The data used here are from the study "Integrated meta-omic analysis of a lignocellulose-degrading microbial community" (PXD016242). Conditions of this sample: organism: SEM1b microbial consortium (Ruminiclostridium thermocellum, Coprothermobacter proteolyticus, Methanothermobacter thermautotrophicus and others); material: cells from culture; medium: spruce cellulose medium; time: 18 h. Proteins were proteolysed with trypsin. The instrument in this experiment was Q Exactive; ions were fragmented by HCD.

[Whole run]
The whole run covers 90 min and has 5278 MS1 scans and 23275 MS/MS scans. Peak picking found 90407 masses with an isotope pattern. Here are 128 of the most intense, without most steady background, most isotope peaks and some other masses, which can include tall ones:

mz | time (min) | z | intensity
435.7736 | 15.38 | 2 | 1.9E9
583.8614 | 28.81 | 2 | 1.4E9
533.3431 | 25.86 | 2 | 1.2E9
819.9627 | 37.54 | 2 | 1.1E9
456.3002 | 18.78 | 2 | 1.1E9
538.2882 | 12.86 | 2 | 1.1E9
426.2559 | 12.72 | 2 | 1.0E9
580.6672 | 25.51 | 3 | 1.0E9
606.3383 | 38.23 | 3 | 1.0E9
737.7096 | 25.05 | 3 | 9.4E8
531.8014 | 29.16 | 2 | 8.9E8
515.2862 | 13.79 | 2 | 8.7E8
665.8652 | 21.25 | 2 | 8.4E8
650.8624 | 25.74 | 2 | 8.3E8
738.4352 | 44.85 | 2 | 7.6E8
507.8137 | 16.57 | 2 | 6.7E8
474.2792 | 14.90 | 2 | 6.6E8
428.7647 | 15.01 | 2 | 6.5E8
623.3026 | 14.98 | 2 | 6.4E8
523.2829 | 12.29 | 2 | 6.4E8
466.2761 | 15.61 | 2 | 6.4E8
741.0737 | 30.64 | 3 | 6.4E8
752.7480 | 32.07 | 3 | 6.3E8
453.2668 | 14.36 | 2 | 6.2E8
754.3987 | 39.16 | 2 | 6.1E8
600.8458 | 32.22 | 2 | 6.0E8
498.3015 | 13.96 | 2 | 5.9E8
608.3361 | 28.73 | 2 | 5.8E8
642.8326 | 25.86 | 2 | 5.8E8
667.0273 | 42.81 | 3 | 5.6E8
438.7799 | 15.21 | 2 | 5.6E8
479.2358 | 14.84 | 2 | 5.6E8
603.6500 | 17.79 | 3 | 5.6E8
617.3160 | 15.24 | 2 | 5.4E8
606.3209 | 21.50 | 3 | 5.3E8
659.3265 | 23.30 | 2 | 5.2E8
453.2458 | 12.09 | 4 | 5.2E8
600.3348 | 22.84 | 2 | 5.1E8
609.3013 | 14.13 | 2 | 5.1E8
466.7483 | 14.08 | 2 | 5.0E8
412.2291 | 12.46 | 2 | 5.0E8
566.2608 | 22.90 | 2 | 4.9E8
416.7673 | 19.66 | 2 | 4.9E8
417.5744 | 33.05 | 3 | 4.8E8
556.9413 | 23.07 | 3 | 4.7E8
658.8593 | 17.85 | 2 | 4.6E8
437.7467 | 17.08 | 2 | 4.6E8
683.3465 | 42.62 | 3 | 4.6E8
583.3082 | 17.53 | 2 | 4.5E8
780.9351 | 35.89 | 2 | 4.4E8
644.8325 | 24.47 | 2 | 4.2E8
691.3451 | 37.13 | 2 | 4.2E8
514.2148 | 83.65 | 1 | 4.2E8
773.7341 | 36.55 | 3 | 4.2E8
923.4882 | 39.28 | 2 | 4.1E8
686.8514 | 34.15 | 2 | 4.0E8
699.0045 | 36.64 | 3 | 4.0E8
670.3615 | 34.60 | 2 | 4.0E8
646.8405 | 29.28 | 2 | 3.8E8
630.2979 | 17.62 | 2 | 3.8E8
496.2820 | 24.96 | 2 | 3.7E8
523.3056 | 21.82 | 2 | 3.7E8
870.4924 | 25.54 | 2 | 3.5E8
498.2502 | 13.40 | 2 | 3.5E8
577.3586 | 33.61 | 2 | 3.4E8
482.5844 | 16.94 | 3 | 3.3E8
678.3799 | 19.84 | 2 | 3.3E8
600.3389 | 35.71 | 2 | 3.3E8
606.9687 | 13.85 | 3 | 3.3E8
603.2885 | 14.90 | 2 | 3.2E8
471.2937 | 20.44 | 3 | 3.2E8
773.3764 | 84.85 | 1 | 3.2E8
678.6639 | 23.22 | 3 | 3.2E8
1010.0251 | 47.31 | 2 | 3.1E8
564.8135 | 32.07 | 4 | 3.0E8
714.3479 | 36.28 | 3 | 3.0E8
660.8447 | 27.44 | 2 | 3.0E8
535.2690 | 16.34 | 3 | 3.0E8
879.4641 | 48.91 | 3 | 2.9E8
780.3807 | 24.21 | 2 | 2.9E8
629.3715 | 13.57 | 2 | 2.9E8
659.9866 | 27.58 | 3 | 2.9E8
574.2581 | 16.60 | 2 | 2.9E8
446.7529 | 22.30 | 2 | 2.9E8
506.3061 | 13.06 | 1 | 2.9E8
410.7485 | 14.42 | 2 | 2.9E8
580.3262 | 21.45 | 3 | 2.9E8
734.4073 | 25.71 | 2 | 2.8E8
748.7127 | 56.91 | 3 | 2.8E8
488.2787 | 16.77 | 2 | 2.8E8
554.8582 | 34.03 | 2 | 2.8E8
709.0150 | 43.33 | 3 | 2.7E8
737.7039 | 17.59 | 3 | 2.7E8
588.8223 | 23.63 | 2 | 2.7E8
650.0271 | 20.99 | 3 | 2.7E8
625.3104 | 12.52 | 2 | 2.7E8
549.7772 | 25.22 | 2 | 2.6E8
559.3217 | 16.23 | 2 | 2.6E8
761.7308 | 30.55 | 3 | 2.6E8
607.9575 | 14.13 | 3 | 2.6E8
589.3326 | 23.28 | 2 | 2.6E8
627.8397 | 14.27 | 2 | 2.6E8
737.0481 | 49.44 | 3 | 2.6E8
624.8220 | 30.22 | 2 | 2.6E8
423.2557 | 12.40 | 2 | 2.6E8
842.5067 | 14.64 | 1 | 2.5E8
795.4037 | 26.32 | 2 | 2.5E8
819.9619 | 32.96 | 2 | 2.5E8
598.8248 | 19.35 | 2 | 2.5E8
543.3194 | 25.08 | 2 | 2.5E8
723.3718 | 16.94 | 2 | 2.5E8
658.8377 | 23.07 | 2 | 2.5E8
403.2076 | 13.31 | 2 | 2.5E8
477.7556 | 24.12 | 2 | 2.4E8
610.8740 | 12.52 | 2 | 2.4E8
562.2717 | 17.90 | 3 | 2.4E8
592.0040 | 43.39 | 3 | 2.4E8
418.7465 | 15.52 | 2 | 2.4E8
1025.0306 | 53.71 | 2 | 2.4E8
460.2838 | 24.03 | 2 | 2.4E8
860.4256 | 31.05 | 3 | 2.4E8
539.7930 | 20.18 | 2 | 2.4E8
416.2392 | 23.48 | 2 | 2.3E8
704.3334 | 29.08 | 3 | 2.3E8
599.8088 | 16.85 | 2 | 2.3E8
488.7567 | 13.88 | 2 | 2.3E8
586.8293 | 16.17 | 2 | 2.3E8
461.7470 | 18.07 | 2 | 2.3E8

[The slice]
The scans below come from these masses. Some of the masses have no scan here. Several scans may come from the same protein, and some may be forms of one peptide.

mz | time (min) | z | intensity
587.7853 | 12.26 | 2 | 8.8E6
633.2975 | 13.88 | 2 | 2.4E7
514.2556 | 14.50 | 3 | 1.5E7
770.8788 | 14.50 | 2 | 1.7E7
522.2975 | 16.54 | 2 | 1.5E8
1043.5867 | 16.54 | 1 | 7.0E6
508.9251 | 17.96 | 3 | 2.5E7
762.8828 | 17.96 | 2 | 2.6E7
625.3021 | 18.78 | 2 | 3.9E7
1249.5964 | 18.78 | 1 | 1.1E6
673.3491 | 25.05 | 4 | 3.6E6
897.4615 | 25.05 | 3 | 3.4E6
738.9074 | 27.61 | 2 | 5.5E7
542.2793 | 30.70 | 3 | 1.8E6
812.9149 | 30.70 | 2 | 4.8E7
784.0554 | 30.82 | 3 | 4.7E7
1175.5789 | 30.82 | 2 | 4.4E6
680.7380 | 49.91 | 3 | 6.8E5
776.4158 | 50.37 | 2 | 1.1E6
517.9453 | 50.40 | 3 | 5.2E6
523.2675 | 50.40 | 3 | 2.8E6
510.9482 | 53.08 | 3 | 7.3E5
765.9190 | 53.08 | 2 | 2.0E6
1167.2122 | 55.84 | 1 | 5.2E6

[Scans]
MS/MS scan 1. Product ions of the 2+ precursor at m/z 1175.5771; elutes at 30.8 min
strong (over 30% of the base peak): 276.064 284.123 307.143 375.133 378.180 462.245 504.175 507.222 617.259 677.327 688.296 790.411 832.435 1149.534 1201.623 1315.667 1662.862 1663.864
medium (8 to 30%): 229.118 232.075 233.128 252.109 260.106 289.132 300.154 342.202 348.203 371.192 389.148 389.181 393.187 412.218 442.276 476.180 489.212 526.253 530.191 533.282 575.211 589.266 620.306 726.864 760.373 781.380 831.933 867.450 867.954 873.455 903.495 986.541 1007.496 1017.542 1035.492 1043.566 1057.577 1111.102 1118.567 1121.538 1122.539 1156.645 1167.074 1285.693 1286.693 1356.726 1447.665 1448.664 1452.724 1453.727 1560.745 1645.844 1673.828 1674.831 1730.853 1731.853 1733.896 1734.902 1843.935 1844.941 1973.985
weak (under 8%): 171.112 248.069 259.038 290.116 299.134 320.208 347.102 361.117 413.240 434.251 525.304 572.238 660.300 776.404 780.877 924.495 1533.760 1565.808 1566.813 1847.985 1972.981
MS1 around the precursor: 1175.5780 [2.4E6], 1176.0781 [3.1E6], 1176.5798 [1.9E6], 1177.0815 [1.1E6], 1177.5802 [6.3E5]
Peaks accounted for: 307.143 is y2+ | 378.180 is y3+ | 507.222 is y4+ | 620.306 is y5+ | 677.327 is y6+ | 790.411 is y7+ | 903.495 is y8+ | 1017.542 is y9+ | 1201.623 is y11+ | 1315.667 is y12+ | 1452.724 is y13+ | 726.864 is y13++ | 1565.808 is y14+ | 1662.862 is y15+ | 831.933 is y15++ | 1733.896 is y16+ | 867.450 is y16++ | 276.064 is b2+ | 375.133 is b3+ | 504.175 is b4+ | 617.259 is b5+ | 688.296 is b6+ | 1035.492 is b9+ | 1149.534 is b10+ | 1447.665 is b13+ | 1560.745 is b14+ | 780.877 is b14++ | 1673.828 is b15+ | 1730.853 is b16+ | 1843.935 is b17+ | 1972.981 is b18+ | 289.132 is y2-H2O+ | 290.116 is y2-NH3+ | 489.212 is y4-H2O+ | 660.300 is y6-NH3+ | 1645.844 is y15-NH3+ | 248.069 is a2+ | 476.180 is a4+ | 589.266 is a5+ | 1007.496 is a9+ | 1121.538 is a10+ | 1167.074 is p-NH3++ | 171.112 is internal IG | 229.118 is internal VE | 232.075 is internal AC[+57.0215] | 252.109 is internal HN | 260.106 is internal C[+57.0215]V | 299.134 is internal NPS | 300.154 is internal GIE | 342.202 is internal VEL | 348.203 is internal PLH | 361.117 is internal EAC[+57.0215] | 371.192 is internal GIEA | 389.148 is internal C[+57.0215]VE | 412.218 is internal PSNI | 413.240 is internal VELA | 462.245 is internal PLHN | 525.304 is internal PSNII | 781.380 is b14++ isotope | 832.435 is y15++ isotope | 867.954 is y16++ isotope | 1122.539 is a10+ isotope | 1448.664 is b13+ isotope | 1453.727 is y13+ isotope | 1566.813 is y14+ isotope | 1663.864 is y15+ isotope | 1674.831 is b15+ isotope | 1731.853 is b16+ isotope | 1734.902 is y16+ isotope | 1844.941 is b17+ isotope | 1973.985 is b18+ isotope
Sequences that fit:
1. DC[+57.0215]VELAPLHNPSNIIGIEAC[+57.0215]K: 99%
From: Acetate kinase (ackA, O52594, Acetivibrio thermocellus)

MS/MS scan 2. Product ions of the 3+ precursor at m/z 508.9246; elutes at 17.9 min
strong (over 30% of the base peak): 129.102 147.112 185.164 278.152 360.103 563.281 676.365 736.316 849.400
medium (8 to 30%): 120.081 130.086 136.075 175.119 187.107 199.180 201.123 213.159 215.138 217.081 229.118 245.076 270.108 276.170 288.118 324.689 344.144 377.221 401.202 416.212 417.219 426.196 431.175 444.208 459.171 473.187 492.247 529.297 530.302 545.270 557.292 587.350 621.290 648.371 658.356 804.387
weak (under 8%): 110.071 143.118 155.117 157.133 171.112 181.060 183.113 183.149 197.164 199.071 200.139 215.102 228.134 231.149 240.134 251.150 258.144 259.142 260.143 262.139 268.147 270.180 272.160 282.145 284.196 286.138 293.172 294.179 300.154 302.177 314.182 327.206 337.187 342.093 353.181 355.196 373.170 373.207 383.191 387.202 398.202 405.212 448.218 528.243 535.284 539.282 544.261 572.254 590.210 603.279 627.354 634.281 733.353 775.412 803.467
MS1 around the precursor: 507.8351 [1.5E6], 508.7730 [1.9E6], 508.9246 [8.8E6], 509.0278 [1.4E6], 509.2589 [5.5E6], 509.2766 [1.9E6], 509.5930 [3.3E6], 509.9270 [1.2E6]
Peaks accounted for: 147.112 is y1+ | 278.152 is y2+ | 377.221 is y3+ | 621.290 is y5+ | 736.316 is y6+ | 849.400 is y7+ | 276.170 is b2+ | 405.212 is b3+ | 492.247 is b4+ | 563.281 is b5+ | 282.145 is b5++ | 676.365 is b6+ | 129.102 is y1-H2O+ | 130.086 is y1-NH3+ | 260.143 is y2-H2O+ | 603.279 is y5-H2O+ | 259.142 is b2-NH3+ | 387.202 is b3-H2O+ | 545.270 is b5-H2O+ | 658.356 is b6-H2O+ | 535.284 is a5+ | 648.371 is a6+ | 270.108 is internal ESA-H2O | 272.160 is internal SAI | 288.118 is internal ESA | 342.093 is internal DED-H2O | 344.144 is internal EDV | 360.103 is internal DED | 401.202 is internal ESAI | 416.212 is internal KESA | 459.171 is internal DEDV | 473.187 is internal IDED | 120.081 is imm F
Sequences that fit:
1. FKESAIIDEDVMK: 99%
From: Acetate kinase (ackA, O52594, Acetivibrio thermocellus)

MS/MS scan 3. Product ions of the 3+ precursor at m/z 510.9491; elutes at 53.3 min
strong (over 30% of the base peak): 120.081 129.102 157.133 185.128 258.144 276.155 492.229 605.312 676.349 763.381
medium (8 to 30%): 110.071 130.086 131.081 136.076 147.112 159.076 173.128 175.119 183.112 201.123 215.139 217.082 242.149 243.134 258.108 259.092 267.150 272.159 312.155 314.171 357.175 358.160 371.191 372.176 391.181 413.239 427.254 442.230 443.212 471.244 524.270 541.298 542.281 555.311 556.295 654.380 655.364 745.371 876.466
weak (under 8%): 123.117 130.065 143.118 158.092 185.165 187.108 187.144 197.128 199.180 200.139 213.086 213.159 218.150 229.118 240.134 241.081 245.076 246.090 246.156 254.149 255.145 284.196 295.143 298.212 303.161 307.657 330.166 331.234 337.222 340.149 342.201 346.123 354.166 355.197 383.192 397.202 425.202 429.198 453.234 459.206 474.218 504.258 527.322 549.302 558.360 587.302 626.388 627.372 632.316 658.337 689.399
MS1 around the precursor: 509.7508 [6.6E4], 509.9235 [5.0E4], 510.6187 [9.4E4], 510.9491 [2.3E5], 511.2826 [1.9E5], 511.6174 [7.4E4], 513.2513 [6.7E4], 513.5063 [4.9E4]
Peaks accounted for: 147.112 is y1+ | 276.155 is y2+ | 391.181 is y3+ | 492.229 is y4+ | 605.312 is y5+ | 303.161 is y5++ | 676.349 is y6+ | 763.381 is y7+ | 876.466 is y8+ | 185.128 is b2+ | 298.212 is b3+ | 427.254 is b4+ | 556.295 is b5+ | 655.364 is b6+ | 129.102 is y1-H2O+ | 130.086 is y1-NH3+ | 258.144 is y2-H2O+ | 474.218 is y4-H2O+ | 587.302 is y5-H2O+ | 658.337 is y6-H2O+ | 330.166 is y6-NH3++ | 745.371 is y7-H2O+ | 157.133 is a2+ | 627.372 is a6+ | 131.081 is internal SA-CO | 159.076 is internal SA | 173.128 is internal IS-CO | 183.112 is internal IS-H2O | 185.165 is internal VI-CO | 187.144 is internal LT-CO | 197.128 is internal LT-H2O | 201.123 is internal IS | 213.159 is internal VI | 215.139 is internal LT | 217.082 is internal TD | 229.118 is internal EV | 241.081 is internal Q[+0.9840]E-H2O | 243.134 is internal IQ[+0.9840] | 245.076 is internal DE | 254.149 is internal ISA-H2O | 259.092 is internal Q[+0.9840]E | 272.159 is internal ISA | 314.171 is internal AIQ[+0.9840] | 340.149 is internal Q[+0.9840]EV-H2O | 342.201 is internal EVI | 346.123 is internal TDE | 354.166 is internal IQ[+0.9840]E-H2O | 358.160 is internal Q[+0.9840]EV | 372.176 is internal IQ[+0.9840]E | 443.212 is internal AIQ[+0.9840]E | 459.206 is internal LTDE | 471.244 is internal IQ[+0.9840]EV
Sequences that fit:
1. LAIQ[+0.9840]EVISALTDEK: 90%
2. LAIQEVISALTDEK as its M+1 isotope: 5%
From: Acetate kinase (ackA, O52594, Acetivibrio thermocellus)

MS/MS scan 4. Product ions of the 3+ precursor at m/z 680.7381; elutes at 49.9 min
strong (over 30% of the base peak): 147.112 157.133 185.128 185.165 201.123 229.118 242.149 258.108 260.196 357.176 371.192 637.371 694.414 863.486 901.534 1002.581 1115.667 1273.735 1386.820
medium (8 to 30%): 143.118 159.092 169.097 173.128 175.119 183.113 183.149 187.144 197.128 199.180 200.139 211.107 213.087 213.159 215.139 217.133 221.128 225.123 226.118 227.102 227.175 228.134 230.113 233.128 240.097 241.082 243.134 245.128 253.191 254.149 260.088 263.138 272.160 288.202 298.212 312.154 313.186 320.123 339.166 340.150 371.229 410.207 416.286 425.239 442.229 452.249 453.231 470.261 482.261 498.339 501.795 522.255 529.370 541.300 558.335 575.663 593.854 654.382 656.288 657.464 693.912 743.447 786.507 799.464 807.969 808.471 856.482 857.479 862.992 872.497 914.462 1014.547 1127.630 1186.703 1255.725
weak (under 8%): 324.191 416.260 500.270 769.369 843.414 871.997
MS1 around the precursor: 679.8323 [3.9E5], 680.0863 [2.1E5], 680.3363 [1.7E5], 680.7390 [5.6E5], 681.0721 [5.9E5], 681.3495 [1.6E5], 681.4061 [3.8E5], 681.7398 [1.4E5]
Against scan 3, the neutral mass is about 509.37 Da heavier. Recurring here: scan 3's b2+, b3+ and y1+.
Peaks accounted for: 147.112 is y1+ | 260.196 is y2+ | 416.286 is y4+ | 529.370 is y5+ | 657.464 is y6+ | 786.507 is y7+ | 901.534 is y8+ | 1002.581 is y9+ | 501.795 is y9++ | 1115.667 is y10+ | 558.335 is y10++ | 1186.703 is y11+ | 593.854 is y11++ | 1273.735 is y12+ | 637.371 is y12++ | 1386.820 is y13+ | 693.912 is y13++ | 743.447 is y14++ | 807.969 is y15++ | 871.997 is y16++ | 185.128 is b2+ | 298.212 is b3+ | 654.382 is b6+ | 1255.725 is y12-H2O+ | 862.992 is y16-H2O++ | 863.486 is y16-NH3++ | 157.133 is a2+ | 173.128 is internal IS-CO | 183.113 is internal IS-H2O | 185.165 is internal VI-CO | 187.144 is internal LT-CO | 197.128 is internal LT-H2O | 201.123 is internal IS | 211.107 is internal EV-H2O | 213.159 is internal VI | 215.139 is internal LT | 229.118 is internal EV | 230.113 is internal QE-CO | 240.097 is internal QE-H2O | 242.149 is internal IQ | 254.149 is internal ISA-H2O | 258.108 is internal QE | 272.160 is internal ISA | 313.186 is internal AIQ | 339.166 is internal QEV-H2O | 357.176 is internal QEV | 371.192 is internal IQE | 371.229 is internal EKI | 442.229 is internal AIQE | 470.261 is internal IQEV | 694.414 is y13++ isotope | 808.471 is y15++ isotope | 872.497 is y16++ isotope
Sequences that fit:
1. LAIQEVISALTDEKIGVIK: 99%
From: Acetate kinase (ackA, O52594, Acetivibrio thermocellus)

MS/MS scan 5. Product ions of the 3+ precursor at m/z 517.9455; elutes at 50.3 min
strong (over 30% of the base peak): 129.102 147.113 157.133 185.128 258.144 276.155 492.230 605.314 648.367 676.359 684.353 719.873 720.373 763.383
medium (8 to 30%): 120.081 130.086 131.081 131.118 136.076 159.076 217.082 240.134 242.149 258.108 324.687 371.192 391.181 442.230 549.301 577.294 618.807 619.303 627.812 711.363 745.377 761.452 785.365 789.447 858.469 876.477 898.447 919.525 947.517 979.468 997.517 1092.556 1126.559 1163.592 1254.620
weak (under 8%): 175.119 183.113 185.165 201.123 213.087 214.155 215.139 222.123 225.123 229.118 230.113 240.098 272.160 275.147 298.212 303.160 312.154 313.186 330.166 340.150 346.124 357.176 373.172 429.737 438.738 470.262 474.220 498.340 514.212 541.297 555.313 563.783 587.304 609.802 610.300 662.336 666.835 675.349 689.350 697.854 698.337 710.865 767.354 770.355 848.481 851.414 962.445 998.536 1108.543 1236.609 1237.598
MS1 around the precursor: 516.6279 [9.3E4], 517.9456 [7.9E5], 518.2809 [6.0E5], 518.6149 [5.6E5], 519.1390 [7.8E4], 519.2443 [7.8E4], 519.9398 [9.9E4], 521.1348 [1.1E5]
Relative to scan 3, this peptide measures about 20.99 Da heavier. Recurring here: that scan's b3+, y1+, y2+, y3+, y4+, y5+, y5++ and y7+. Shifted by that mass: scan 3's b5+ to 577.294, b6+ to 676.359.
Peaks accounted for: 147.113 is y1+ | 276.155 is y2+ | 391.181 is y3+ | 492.230 is y4+ | 605.314 is y5+ | 303.160 is y5++ | 763.383 is y7+ | 438.738 is y8++ | 1126.559 is y10+ | 563.783 is y10++ | 1254.620 is y11+ | 627.812 is y11++ | 684.353 is y12++ | 719.873 is y13++ | 185.128 is b2+ | 298.212 is b3+ | 577.294 is b5+ | 676.359 is b6+ | 789.447 is b7+ | 876.477 is b8+ | 947.517 is b9+ | 129.102 is y1-H2O+ | 130.086 is y1-NH3+ | 258.144 is y2-H2O+ | 373.172 is y3-H2O+ | 474.220 is y4-H2O+ | 587.304 is y5-H2O+ | 330.166 is y6-NH3++ | 745.377 is y7-H2O+ | 1108.543 is y10-H2O+ | 1236.609 is y11-H2O+ | 1237.598 is y11-NH3+ | 618.807 is y11-H2O++ | 619.303 is y11-NH3++ | 675.349 is y12-H2O++ | 710.865 is y13-H2O++ | 711.363 is y13-NH3++ | 858.469 is b8-H2O+ | 157.133 is a2+ | 549.301 is a5+ | 648.367 is a6+ | 761.452 is a7+ | 848.481 is a8+ | 919.525 is a9+ | 131.081 is internal SA-CO | 159.076 is internal SA | 183.113 is internal IS-H2O | 201.123 is internal IS | 214.155 is internal IQ-CO | 215.139 is internal LT | 217.082 is internal TD | 242.149 is internal IQ | 272.160 is internal ISA | 313.186 is internal AIQ | 346.124 is internal TDE | 720.373 is y13++ isotope
Sequences that fit:
1. LAIQEVISALTDEK and a sodium ion in place of a proton (+21.982 Da), position not fixed by the fragments: 90%
From: Acetate kinase (ackA, O52594, Acetivibrio thermocellus)

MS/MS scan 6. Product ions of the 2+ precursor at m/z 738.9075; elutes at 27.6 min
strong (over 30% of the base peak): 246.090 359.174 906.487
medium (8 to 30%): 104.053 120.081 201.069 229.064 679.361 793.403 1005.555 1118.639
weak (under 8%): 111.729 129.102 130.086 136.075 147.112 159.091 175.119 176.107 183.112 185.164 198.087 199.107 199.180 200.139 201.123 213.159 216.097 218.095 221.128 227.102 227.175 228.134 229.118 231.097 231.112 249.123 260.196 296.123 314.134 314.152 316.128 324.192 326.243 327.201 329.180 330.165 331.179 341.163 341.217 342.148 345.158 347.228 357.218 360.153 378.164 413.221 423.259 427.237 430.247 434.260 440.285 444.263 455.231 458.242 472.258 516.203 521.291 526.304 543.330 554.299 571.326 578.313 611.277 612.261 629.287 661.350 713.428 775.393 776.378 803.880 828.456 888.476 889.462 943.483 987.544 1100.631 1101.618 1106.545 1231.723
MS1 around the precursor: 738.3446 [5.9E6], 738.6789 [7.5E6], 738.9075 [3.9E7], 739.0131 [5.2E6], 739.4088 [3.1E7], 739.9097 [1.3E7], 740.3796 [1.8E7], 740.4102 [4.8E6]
Peaks accounted for: 147.112 is y1+ | 260.196 is y2+ | 347.228 is y3+ | 434.260 is y4+ | 521.291 is y5+ | 578.313 is y6+ | 679.361 is y7+ | 793.403 is y8+ | 906.487 is y9+ | 1005.555 is y10+ | 1118.639 is y11+ | 1231.723 is y12+ | 246.090 is b2+ | 359.174 is b3+ | 472.258 is b4+ | 571.326 is b5+ | 129.102 is y1-H2O+ | 130.086 is y1-NH3+ | 661.350 is y7-H2O+ | 775.393 is y8-H2O+ | 776.378 is y8-NH3+ | 888.476 is y9-H2O+ | 889.462 is y9-NH3+ | 987.544 is y10-H2O+ | 1100.631 is y11-H2O+ | 1101.618 is y11-NH3+ | 229.064 is b2-NH3+ | 341.163 is b3-H2O+ | 342.148 is b3-NH3+ | 455.231 is b4-NH3+ | 554.299 is b5-NH3+ | 218.095 is a2+ | 331.179 is a3+ | 444.263 is a4+ | 543.330 is a5+ | 183.112 is internal SL-H2O | 185.164 is internal LV-CO | 198.087 is internal NT-H2O | 199.180 is internal IL-CO | 200.139 is internal NI-CO | 201.123 is internal SL | 213.159 is internal LV | 216.097 is internal NT | 227.175 is internal IL | 228.134 is internal NI | 326.243 is internal ILV | 327.201 is internal VIN | 329.180 is internal INT | 341.217 is internal NIL | 360.153 is internal NTGS | 440.285 is internal NILV | 104.053 is imm M
Sequences that fit:
1. MNILVINTGSSSLK: 99%
From: Acetate kinase (ackA, O52594, Acetivibrio thermocellus)

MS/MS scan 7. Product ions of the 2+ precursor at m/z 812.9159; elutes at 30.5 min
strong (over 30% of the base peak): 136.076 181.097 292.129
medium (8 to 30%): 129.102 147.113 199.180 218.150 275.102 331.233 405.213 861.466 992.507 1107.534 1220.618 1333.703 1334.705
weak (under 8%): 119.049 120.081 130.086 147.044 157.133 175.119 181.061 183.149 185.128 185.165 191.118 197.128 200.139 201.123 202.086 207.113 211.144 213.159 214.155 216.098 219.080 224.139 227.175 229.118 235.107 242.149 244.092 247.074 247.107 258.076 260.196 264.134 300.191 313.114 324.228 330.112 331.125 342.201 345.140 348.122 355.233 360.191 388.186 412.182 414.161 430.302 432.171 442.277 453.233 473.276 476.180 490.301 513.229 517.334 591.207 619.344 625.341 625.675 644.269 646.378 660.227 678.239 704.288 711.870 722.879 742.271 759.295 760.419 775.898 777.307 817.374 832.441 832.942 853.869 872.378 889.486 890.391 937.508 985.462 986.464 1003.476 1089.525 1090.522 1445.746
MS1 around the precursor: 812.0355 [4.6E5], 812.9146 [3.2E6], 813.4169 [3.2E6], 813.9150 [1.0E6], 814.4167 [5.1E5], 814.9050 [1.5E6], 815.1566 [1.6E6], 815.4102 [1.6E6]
Peaks accounted for: 147.113 is y1+ | 218.150 is y2+ | 331.233 is y3+ | 430.302 is y4+ | 517.334 is y5+ | 646.378 is y6+ | 760.419 is y7+ | 861.466 is y8+ | 992.507 is y9+ | 1107.534 is y10+ | 1220.618 is y11+ | 1333.703 is y12+ | 292.129 is b2+ | 405.213 is b3+ | 129.102 is y1-H2O+ | 130.086 is y1-NH3+ | 200.139 is y2-H2O+ | 201.123 is y2-NH3+ | 1089.525 is y10-H2O+ | 275.102 is b2-NH3+ | 388.186 is b3-NH3+ | 264.134 is a2+ | 157.133 is internal LA-CO | 185.128 is internal LA | 185.165 is internal VL-CO | 199.180 is internal LI-CO | 213.159 is internal VL | 214.155 is internal QL-CO | 216.098 is internal TN | 219.080 is internal DM-CO | 227.175 is internal LI | 229.118 is internal ID | 242.149 is internal QL | 244.092 is internal NE | 247.074 is internal DM | 300.191 is internal SVL | 313.114 is internal NES-H2O | 330.112 is internal DMT-H2O | 331.125 is internal NES | 342.201 is internal LID | 345.140 is internal TNE | 348.122 is internal DMT | 355.233 is internal QLI | 432.171 is internal TNES | 476.180 is internal MTNE | 136.076 is imm Y | 1090.522 is y10-H2O+ isotope | 1334.705 is y12+ isotope
Sequences that fit:
1. YQLIDMTNESVLAK: 99%
From: Acetate kinase (ackA, O52594, Acetivibrio thermocellus)

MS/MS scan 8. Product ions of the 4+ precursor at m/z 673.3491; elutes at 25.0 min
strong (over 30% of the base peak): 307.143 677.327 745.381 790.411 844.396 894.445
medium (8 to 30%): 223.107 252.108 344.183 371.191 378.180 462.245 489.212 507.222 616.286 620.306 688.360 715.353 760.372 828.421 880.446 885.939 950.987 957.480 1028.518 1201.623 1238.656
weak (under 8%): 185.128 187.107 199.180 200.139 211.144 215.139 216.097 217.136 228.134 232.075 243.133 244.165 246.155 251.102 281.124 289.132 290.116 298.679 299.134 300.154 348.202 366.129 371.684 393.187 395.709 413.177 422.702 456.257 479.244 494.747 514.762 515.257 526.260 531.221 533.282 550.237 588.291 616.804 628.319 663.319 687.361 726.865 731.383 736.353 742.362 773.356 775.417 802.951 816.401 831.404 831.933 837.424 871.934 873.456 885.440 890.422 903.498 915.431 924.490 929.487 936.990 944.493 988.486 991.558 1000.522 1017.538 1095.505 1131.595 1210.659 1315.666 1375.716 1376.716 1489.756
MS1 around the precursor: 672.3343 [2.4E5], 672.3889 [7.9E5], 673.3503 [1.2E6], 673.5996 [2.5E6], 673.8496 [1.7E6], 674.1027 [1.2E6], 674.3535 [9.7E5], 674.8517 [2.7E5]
Compared with scan 1, the neutral mass is about 340.23 Da heavier. Recurring here: scan 1's y6+, y7+, y8+, y9+, y11+, y12+, y13++ and y15++. Shifted by that mass: that scan's b2+ to 616.286 (b5+ here), b3+ to 715.353 (b6+ here), b4+ to 844.396 (b7+ here), b5+ to 957.480 (b8+ here), b6+ to 1028.518 (b9+ here).
Peaks accounted for: 307.143 is y2+ | 378.180 is y3+ | 507.222 is y4+ | 620.306 is y5+ | 677.327 is y6+ | 790.411 is y7+ | 395.709 is y7++ | 903.498 is y8+ | 1017.538 is y9+ | 1201.623 is y11+ | 1315.666 is y12+ | 726.865 is y13++ | 831.933 is y15++ | 185.128 is b2+ | 456.257 is b4+ | 616.286 is b5+ | 715.353 is b6+ | 844.396 is b7+ | 422.702 is b7++ | 957.480 is b8+ | 479.244 is b8++ | 1028.518 is b9+ | 514.762 is b9++ | 1238.656 is b11+ | 1375.716 is b12+ | 688.360 is b12++ | 1489.756 is b13+ | 745.381 is b13++ | 837.424 is b15++ | 894.445 is b16++ | 950.987 is b17++ | 289.132 is y2-H2O+ | 290.116 is y2-NH3+ | 489.212 is y4-H2O+ | 828.421 is b15-H2O++ | 885.440 is b16-H2O++ | 885.939 is b16-NH3++ | 588.291 is a5+ | 687.361 is a6+ | 816.401 is a7+ | 929.487 is a8+ | 1000.522 is a9+ | 1210.659 is a11+ | 200.139 is internal NI-CO | 211.144 is internal PL | 215.139 is internal EL-CO | 228.134 is internal NI | 232.075 is internal AC[+57.0215] | 243.133 is internal EL | 252.108 is internal HN | 281.124 is internal NPS-H2O | 299.134 is internal NPS | 300.154 is internal GIE | 348.202 is internal PLH | 371.191 is internal GIEA | 413.177 is internal NPSN | 462.245 is internal PLHN | 1376.716 is b12+ isotope
Sequences that fit:
1. AIRDC[+57.0215]VELAPLHNPSNIIGIEAC[+57.0215]K: 99%
From: Acetate kinase (ackA, O52594, Acetivibrio thermocellus)

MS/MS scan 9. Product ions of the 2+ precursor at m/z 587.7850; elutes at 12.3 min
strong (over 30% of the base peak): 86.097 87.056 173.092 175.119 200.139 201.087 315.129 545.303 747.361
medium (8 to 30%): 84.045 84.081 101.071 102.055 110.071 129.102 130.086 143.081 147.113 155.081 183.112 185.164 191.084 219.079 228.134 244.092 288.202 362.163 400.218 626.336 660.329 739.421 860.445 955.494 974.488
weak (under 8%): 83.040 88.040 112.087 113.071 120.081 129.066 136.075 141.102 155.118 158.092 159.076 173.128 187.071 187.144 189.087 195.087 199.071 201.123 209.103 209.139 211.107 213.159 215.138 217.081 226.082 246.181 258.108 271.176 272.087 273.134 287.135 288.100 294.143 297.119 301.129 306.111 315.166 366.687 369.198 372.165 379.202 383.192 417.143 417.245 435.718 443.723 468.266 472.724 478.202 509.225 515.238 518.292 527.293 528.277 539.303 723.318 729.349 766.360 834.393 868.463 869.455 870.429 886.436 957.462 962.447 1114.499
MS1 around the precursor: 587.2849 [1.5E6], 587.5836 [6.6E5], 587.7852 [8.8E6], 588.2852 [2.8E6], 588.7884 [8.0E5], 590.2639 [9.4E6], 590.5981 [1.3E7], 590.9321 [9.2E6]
Peaks accounted for: 175.119 is y1+ | 369.198 is y3+ | 468.266 is y4+ | 539.303 is y5+ | 626.336 is y6+ | 739.421 is y7+ | 868.463 is y8+ | 955.494 is y9+ | 219.079 is b2+ | 306.111 is b3+ | 158.092 is y1-NH3+ | 288.100 is b3-H2O+ | 417.143 is b4-H2O+ | 191.084 is a2+ | 84.045 is imm E-H2O | 86.097 is imm L/I | 102.055 is imm E | 110.071 is imm H | 112.087 is imm R-NH3
Sequences that fit:
1. SMSEISAVGHR as its M+1 isotope: 90%
From: Acetate kinase (ackA, O52594, Acetivibrio thermocellus)

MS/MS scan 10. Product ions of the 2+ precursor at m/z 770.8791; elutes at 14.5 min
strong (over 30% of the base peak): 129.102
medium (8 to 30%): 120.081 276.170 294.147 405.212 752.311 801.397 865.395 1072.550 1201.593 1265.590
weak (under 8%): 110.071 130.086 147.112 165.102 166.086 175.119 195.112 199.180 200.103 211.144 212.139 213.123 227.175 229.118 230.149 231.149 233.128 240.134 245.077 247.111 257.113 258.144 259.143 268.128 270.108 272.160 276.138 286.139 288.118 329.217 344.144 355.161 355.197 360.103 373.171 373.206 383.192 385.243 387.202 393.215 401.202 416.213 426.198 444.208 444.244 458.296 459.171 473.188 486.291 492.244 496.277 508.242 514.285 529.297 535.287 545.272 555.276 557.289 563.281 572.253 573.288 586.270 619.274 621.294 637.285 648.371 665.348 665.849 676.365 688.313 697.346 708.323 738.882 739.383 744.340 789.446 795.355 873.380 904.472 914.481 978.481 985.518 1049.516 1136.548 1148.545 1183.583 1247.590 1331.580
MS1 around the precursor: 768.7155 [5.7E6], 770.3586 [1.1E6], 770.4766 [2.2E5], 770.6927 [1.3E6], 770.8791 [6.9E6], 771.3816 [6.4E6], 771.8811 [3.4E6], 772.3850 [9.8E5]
Relative to scan 2, this peptide measures about 15.99 Da heavier. Shared peaks include that scan's b2+, b3+, b4+, b5+, b6+ and y1+. Moved by the same mass: that scan's y2+ to 294.147, y3+ to 393.215, y5+ to 637.285, y6+ to 752.311, y7+ to 865.395.
Peaks accounted for: 147.112 is y1+ | 294.147 is y2+ | 393.215 is y3+ | 508.242 is y4+ | 637.285 is y5+ | 752.311 is y6+ | 865.395 is y7+ | 978.481 is y8+ | 1049.516 is y9+ | 1136.548 is y10+ | 1265.590 is y11+ | 697.346 is y12++ | 276.170 is b2+ | 405.212 is b3+ | 492.244 is b4+ | 563.281 is b5+ | 676.365 is b6+ | 789.446 is b7+ | 904.472 is b8+ | 1148.545 is b10+ | 129.102 is y1-H2O+ | 130.086 is y1-NH3+ | 230.149 is y2-CH4SO+ | 276.138 is y2-H2O+ | 329.217 is y3-CH4SO+ | 444.244 is y4-CH4SO+ | 573.288 is y5-CH4SO+ | 619.274 is y5-H2O+ | 688.313 is y6-CH4SO+ | 801.397 is y7-CH4SO+ | 914.481 is y8-CH4SO+ | 985.518 is y9-CH4SO+ | 1072.550 is y10-CH4SO+ | 1201.593 is y11-CH4SO+ | 1247.590 is y11-H2O+ | 665.348 is y12-CH4SO++ | 259.143 is b2-NH3+ | 387.202 is b3-H2O+ | 545.272 is b5-H2O+ | 535.287 is a5+ | 648.371 is a6+ | 738.882 is p-CH4SO++ | 270.108 is internal ESA-H2O | 272.160 is internal SAI | 288.118 is internal ESA | 344.144 is internal EDV | 360.103 is internal DED | 385.243 is internal SAII | 401.202 is internal ESAI | 416.213 is internal KESA | 459.171 is internal DEDV | 473.188 is internal IDED | 120.081 is imm F | 665.849 is y12-CH4SO++ isotope | 739.383 is p-CH4SO++ isotope
Sequences that fit:
1. FKESAIIDEDVM[+15.9949]K: 99%
From: Acetate kinase (ackA, O52594, Acetivibrio thermocellus)

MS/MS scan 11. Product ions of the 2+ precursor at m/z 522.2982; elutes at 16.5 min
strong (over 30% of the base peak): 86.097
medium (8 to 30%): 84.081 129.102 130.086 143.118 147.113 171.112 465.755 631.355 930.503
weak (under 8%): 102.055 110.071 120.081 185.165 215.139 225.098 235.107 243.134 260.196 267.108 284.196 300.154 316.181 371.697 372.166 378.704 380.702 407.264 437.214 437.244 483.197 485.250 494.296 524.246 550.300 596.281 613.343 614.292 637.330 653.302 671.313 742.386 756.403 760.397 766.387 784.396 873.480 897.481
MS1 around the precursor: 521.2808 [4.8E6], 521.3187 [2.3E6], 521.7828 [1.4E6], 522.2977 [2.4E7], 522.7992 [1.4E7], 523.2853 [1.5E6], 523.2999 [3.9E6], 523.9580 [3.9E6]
Peaks accounted for: 147.113 is y1+ | 260.196 is y2+ | 407.264 is y3+ | 494.296 is y4+ | 631.355 is y5+ | 316.181 is y5++ | 760.397 is y6+ | 380.702 is y6++ | 873.480 is y7+ | 437.244 is y7++ | 930.503 is y8+ | 465.755 is y8++ | 171.112 is b2+ | 284.196 is b3+ | 550.300 is b5+ | 637.330 is b6+ | 784.396 is b7+ | 897.481 is b8+ | 129.102 is y1-H2O+ | 130.086 is y1-NH3+ | 613.343 is y5-H2O+ | 742.386 is y6-H2O+ | 371.697 is y6-H2O++ | 766.387 is b7-H2O+ | 143.118 is a2+ | 756.403 is a7+ | 215.139 is internal LE-CO | 225.098 is internal HS | 235.107 is internal SF | 243.134 is internal LE | 267.108 is internal EH | 300.154 is internal GLE | 372.166 is internal HSF | 437.214 is internal GLEH | 485.250 is internal HSFL | 84.081 is imm K-NH3 | 86.097 is imm L/I | 102.055 is imm E | 110.071 is imm H | 120.081 is imm F
Sequences that fit:
1. IGLEHSFLK: 99%
From: Acetate kinase (ackA, O52594, Acetivibrio thermocellus)

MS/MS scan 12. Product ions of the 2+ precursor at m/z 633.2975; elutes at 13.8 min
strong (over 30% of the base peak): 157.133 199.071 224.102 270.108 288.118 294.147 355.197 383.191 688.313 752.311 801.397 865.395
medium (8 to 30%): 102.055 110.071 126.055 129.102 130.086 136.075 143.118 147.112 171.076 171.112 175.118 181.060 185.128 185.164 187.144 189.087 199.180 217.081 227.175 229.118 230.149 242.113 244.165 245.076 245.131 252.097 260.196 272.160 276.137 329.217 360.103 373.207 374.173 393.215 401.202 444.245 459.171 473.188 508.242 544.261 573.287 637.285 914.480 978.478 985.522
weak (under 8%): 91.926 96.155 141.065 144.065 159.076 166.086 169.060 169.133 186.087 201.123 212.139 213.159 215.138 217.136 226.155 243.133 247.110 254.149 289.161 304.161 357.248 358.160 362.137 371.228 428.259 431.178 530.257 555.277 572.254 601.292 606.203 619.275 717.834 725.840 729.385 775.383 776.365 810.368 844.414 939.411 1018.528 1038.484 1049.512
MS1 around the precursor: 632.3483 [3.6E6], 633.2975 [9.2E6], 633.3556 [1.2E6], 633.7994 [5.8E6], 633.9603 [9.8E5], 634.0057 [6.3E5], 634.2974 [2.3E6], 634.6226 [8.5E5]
Relative to scan 10, this peptide measures about 275.16 Da lighter. The peaks in common include scan 10's y2+, y3+, y4+, y5+, y6+, y7+, y8+ and y9+. Shifted by that mass: scan 10's b4+ to 217.081 (b2+ here), b5+ to 288.118 (b3+ here), b6+ to 401.202 (b4+ here).
Peaks accounted for: 147.112 is y1+ | 294.147 is y2+ | 393.215 is y3+ | 508.242 is y4+ | 637.285 is y5+ | 752.311 is y6+ | 865.395 is y7+ | 978.478 is y8+ | 1049.512 is y9+ | 217.081 is b2+ | 288.118 is b3+ | 401.202 is b4+ | 129.102 is y1-H2O+ | 130.086 is y1-NH3+ | 230.149 is y2-CH4SO+ | 276.137 is y2-H2O+ | 329.217 is y3-CH4SO+ | 444.245 is y4-CH4SO+ | 573.287 is y5-CH4SO+ | 619.275 is y5-H2O+ | 688.313 is y6-CH4SO+ | 801.397 is y7-CH4SO+ | 914.480 is y8-CH4SO+ | 985.522 is y9-CH4SO+ | 199.071 is b2-H2O+ | 270.108 is b3-H2O+ | 383.191 is b4-H2O+ | 102.055 is a1+ | 189.087 is a2+ | 373.207 is a4+ | 141.065 is internal SA-H2O | 157.133 is internal AI-CO | 159.076 is internal SA | 185.128 is internal AI | 199.180 is internal II-CO | 201.123 is internal ID-CO | 227.175 is internal II | 229.118 is internal ID | 245.076 is internal DE | 247.110 is internal VM[+15.9949] | 254.149 is internal SAI-H2O | 272.160 is internal SAI | 358.160 is internal IDE | 360.103 is internal DED | 362.137 is internal DVM[+15.9949] | 459.171 is internal DEDV | 473.188 is internal IDED
Sequences that fit:
1. ESAIIDEDVM[+15.9949]K: 99%
From: Acetate kinase (ackA, O52594, Acetivibrio thermocellus)
Probable second peptide in the scan: ANYTSYENIDKAPEER, 3+, precursor 633.96. Ions: 175.118 is y1+ | 186.087 is b2+ | 304.161 is y2+ | 530.257 is y4+ | 601.292 is y5+ | 729.385 is y6+ | 844.414 is y7+

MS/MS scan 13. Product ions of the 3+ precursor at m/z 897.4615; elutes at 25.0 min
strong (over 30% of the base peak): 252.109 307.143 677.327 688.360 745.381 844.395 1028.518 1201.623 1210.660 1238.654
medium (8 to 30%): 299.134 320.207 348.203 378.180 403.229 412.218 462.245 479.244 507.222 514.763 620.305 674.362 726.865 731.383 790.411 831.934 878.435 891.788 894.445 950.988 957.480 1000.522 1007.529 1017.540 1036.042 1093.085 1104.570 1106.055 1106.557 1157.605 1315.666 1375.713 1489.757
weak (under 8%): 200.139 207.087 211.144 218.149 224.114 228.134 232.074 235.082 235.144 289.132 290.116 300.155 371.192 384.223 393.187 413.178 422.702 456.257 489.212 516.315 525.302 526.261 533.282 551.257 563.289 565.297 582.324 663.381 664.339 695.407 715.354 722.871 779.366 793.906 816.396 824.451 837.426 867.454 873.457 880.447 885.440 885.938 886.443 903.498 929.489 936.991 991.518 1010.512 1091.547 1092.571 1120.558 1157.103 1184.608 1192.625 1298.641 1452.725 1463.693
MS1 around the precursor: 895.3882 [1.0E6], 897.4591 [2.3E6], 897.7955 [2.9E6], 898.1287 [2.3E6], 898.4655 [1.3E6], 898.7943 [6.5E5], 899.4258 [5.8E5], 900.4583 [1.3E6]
Same neutral mass as scan 8, in a different charge state and at about the same time. The peaks in common include scan 8's y6+, y7+, y8+, y9+, y11+, y12+, y13++ and y15++.
Peaks accounted for: 307.143 is y2+ | 378.180 is y3+ | 507.222 is y4+ | 620.305 is y5+ | 677.327 is y6+ | 790.411 is y7+ | 903.498 is y8+ | 1017.540 is y9+ | 1104.570 is y10+ | 1201.623 is y11+ | 1315.666 is y12+ | 1452.725 is y13+ | 726.865 is y13++ | 831.934 is y15++ | 867.454 is y16++ | 456.257 is b4+ | 715.354 is b6+ | 844.395 is b7+ | 422.702 is b7++ | 957.480 is b8+ | 479.244 is b8++ | 1028.518 is b9+ | 514.763 is b9++ | 563.289 is b10++ | 1238.654 is b11+ | 1375.713 is b12+ | 688.360 is b12++ | 1489.757 is b13+ | 745.381 is b13++ | 793.906 is b14++ | 837.426 is b15++ | 894.445 is b16++ | 950.988 is b17++ | 1007.529 is b18++ | 1036.042 is b19++ | 1157.103 is b21++ | 1192.625 is b22++ | 289.132 is y2-H2O+ | 290.116 is y2-NH3+ | 489.212 is y4-H2O+ | 1298.641 is y12-NH3+ | 1010.512 is b9-H2O+ | 885.440 is b16-H2O++ | 885.938 is b16-NH3++ | 929.489 is a8+ | 1000.522 is a9+ | 1210.660 is a11+ | 891.788 is p-NH3+++ | 200.139 is internal NI-CO | 211.144 is internal PL | 224.114 is internal HN-CO | 228.134 is internal NI | 232.074 is internal AC[+57.0215] | 252.109 is internal HN | 299.134 is internal NPS | 300.155 is internal GIE | 348.203 is internal PLH | 371.192 is internal GIEA | 412.218 is internal PSNI | 413.178 is internal NPSN | 462.245 is internal PLHN | 525.302 is internal PSNII | 582.324 is internal PSNIIG | 886.443 is b16-NH3++ isotope | 1157.605 is b21++ isotope
Sequences that fit:
1. AIRDC[+57.0215]VELAPLHNPSNIIGIEAC[+57.0215]K: 99%
From: Acetate kinase (ackA, O52594, Acetivibrio thermocellus)

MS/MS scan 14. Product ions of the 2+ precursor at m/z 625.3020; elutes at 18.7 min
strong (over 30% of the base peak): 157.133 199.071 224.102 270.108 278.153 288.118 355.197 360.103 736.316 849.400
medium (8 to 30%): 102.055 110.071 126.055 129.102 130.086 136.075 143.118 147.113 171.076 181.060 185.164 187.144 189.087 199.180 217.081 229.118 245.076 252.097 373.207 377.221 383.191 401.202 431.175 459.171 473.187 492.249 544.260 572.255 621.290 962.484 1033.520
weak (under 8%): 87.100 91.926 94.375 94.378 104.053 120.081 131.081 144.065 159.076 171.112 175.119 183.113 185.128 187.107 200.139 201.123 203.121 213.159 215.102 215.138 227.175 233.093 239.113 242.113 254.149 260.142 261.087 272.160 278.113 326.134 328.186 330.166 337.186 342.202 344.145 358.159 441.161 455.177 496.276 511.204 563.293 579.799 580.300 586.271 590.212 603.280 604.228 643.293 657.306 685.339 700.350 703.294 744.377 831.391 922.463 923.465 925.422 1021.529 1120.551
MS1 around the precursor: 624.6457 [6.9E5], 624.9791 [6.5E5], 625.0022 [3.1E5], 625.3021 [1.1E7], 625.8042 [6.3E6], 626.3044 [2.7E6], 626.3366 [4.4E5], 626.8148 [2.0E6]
Relative to scan 12, the neutral mass is about 15.99 Da lighter. Recurring here: that scan's b2+, b3+, b4+ and y1+. Shifted by that mass: that scan's y2+ to 278.153, y3+ to 377.221, y4+ to 492.249, y5+ to 621.290, y6+ to 736.316.
Peaks accounted for: 147.113 is y1+ | 278.153 is y2+ | 377.221 is y3+ | 492.249 is y4+ | 621.290 is y5+ | 736.316 is y6+ | 849.400 is y7+ | 962.484 is y8+ | 1033.520 is y9+ | 1120.551 is y10+ | 217.081 is b2+ | 288.118 is b3+ | 401.202 is b4+ | 129.102 is y1-H2O+ | 130.086 is y1-NH3+ | 260.142 is y2-H2O+ | 603.280 is y5-H2O+ | 831.391 is y7-H2O+ | 199.071 is b2-H2O+ | 270.108 is b3-H2O+ | 383.191 is b4-H2O+ | 496.276 is b5-H2O+ | 102.055 is a1+ | 189.087 is a2+ | 373.207 is a4+ | 131.081 is internal SA-CO | 157.133 is internal AI-CO | 159.076 is internal SA | 185.128 is internal AI | 187.107 is internal DV-CO | 199.180 is internal II-CO | 201.123 is internal ID-CO | 215.102 is internal DV | 227.175 is internal II | 229.118 is internal ID | 245.076 is internal DE | 254.149 is internal SAI-H2O | 272.160 is internal SAI | 326.134 is internal EDV-H2O | 342.202 is internal IID | 344.145 is internal EDV | 358.159 is internal IDE | 360.103 is internal DED | 459.171 is internal DEDV | 473.187 is internal IDED | 104.053 is imm M
Sequences that fit:
1. ESAIIDEDVMK: 99%
From: Acetate kinase (ackA, O52594, Acetivibrio thermocellus)

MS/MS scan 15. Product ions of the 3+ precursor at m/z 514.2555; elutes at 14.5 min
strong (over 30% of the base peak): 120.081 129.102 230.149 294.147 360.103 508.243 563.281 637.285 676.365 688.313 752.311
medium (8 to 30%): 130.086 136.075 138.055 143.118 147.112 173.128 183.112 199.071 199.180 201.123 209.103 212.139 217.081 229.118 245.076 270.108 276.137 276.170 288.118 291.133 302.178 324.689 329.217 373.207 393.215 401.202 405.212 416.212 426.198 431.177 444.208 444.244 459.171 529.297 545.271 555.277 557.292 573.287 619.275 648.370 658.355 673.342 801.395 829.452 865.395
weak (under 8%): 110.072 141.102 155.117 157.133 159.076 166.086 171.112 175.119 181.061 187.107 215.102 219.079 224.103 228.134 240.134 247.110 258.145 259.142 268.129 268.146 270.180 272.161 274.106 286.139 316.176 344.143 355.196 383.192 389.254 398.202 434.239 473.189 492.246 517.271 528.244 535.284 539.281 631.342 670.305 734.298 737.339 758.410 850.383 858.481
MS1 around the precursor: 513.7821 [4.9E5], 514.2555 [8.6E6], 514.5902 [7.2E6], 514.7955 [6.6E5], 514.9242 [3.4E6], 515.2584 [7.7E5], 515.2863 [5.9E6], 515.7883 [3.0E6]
The same neutral mass as scan 10, at another charge and at about the same time. Shared peaks include scan 10's b6+, y1+, y2+, y3+, y4+, y5+, y6+ and y7+.
Peaks accounted for: 147.112 is y1+ | 294.147 is y2+ | 393.215 is y3+ | 508.243 is y4+ | 637.285 is y5+ | 752.311 is y6+ | 865.395 is y7+ | 276.170 is b2+ | 405.212 is b3+ | 492.246 is b4+ | 563.281 is b5+ | 676.365 is b6+ | 129.102 is y1-H2O+ | 130.086 is y1-NH3+ | 230.149 is y2-CH4SO+ | 276.137 is y2-H2O+ | 329.217 is y3-CH4SO+ | 444.244 is y4-CH4SO+ | 573.287 is y5-CH4SO+ | 619.275 is y5-H2O+ | 688.313 is y6-CH4SO+ | 734.298 is y6-H2O+ | 801.395 is y7-CH4SO+ | 259.142 is b2-NH3+ | 545.271 is b5-H2O+ | 658.355 is b6-H2O+ | 535.284 is a5+ | 648.370 is a6+ | 270.108 is internal ESA-H2O | 272.161 is internal SAI | 288.118 is internal ESA | 344.143 is internal EDV | 360.103 is internal DED | 401.202 is internal ESAI | 416.212 is internal KESA | 459.171 is internal DEDV | 473.189 is internal IDED | 120.081 is imm F
Sequences that fit:
1. FKESAIIDEDVM[+15.9949]K: 99%
From: Acetate kinase (ackA, O52594, Acetivibrio thermocellus)

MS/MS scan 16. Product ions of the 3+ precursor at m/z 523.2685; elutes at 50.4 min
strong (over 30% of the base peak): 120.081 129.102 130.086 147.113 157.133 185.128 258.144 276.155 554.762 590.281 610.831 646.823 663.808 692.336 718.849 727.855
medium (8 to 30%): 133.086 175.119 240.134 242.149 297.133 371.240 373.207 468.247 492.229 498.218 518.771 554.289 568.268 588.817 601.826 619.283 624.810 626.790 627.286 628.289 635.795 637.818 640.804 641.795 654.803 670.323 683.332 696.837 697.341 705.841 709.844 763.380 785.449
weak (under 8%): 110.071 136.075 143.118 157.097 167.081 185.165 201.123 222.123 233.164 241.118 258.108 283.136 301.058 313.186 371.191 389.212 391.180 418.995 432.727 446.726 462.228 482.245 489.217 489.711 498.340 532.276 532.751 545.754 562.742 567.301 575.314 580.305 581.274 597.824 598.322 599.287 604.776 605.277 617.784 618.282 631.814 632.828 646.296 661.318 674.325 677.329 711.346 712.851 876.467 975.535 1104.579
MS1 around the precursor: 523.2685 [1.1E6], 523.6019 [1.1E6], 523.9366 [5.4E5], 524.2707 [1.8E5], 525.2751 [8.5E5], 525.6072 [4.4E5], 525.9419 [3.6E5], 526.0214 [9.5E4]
Against scan 5, this peptide measures about 15.97 Da heavier. Shared peaks include scan 5's b2+, y1+, y2+, y3+, y4+ and y7+. Moved by the same mass, divided by the ion's charge: that scan's y11++ to 635.795, y13++ to 727.855.
Peaks accounted for: 147.113 is y1+ | 276.155 is y2+ | 391.180 is y3+ | 492.229 is y4+ | 763.380 is y7+ | 876.467 is y8+ | 975.535 is y9+ | 635.795 is y11++ | 727.855 is y13++ | 185.128 is b2+ | 129.102 is y1-H2O+ | 130.086 is y1-NH3+ | 258.144 is y2-H2O+ | 626.790 is y11-H2O++ | 627.286 is y11-NH3++ | 683.332 is y12-H2O++ | 718.849 is y13-H2O++ | 157.133 is a2+ | 313.186 is internal AIQ | 373.207 is internal SALT
Sequences that fit:
1. LAIQEVISALTDEK, carrying a calcium ion in place of two protons (+37.947 Da) at an undetermined site: 90%
From: Acetate kinase (ackA, O52594, Acetivibrio thermocellus)

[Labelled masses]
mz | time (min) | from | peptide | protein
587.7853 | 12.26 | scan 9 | SMSEISAVGHR as its M+1 isotope | ackA
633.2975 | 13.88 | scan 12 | ESAIIDEDVM[+15.9949]K | ackA
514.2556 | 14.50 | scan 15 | FKESAIIDEDVM[+15.9949]K | ackA
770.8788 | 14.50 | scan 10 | FKESAIIDEDVM[+15.9949]K | ackA
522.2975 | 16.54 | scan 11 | IGLEHSFLK | ackA
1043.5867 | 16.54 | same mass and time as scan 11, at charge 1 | IGLEHSFLK | ackA
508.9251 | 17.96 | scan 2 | FKESAIIDEDVMK | ackA
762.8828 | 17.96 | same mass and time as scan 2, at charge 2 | FKESAIIDEDVMK | ackA
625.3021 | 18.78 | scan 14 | ESAIIDEDVMK | ackA
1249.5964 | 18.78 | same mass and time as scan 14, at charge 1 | ESAIIDEDVMK | ackA
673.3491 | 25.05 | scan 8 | AIRDC[+57.0215]VELAPLHNPSNIIGIEAC[+57.0215]K | ackA
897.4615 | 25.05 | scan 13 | AIRDC[+57.0215]VELAPLHNPSNIIGIEAC[+57.0215]K | ackA
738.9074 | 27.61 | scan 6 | MNILVINTGSSSLK | ackA
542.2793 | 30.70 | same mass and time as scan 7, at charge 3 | YQLIDMTNESVLAK | ackA
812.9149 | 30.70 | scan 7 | YQLIDMTNESVLAK | ackA
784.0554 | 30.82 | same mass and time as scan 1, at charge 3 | DC[+57.0215]VELAPLHNPSNIIGIEAC[+57.0215]K | ackA
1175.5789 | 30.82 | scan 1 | DC[+57.0215]VELAPLHNPSNIIGIEAC[+57.0215]K | ackA
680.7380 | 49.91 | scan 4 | LAIQEVISALTDEKIGVIK | ackA
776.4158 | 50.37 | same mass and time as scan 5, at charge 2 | LAIQEVISALTDEK with a sodium ion in place of a proton (+21.982 Da) (unlocalised) | ackA
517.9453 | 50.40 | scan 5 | LAIQEVISALTDEK with a sodium ion in place of a proton (+21.982 Da); the site is not settled | ackA
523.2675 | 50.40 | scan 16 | LAIQEVISALTDEK, carrying a calcium ion in place of two protons (+37.947 Da) at an undetermined site | ackA
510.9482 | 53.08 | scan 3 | LAIQ[+0.9840]EVISALTDEK | ackA
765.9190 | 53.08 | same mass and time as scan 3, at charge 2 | LAIQ[+0.9840]EVISALTDEK | ackA
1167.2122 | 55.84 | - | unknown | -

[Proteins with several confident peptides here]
- Scans 1, 2, 3, 4, 5, 6, 7, 8, 9, 10, 11, 12, 13, 14, 15 and 16: 10 peptides of Acetate kinase (ackA, O52594, Acetivibrio thermocellus). These scans cover residues 1-28, 34-42, 62-91 and 99-135 of its 399 residues.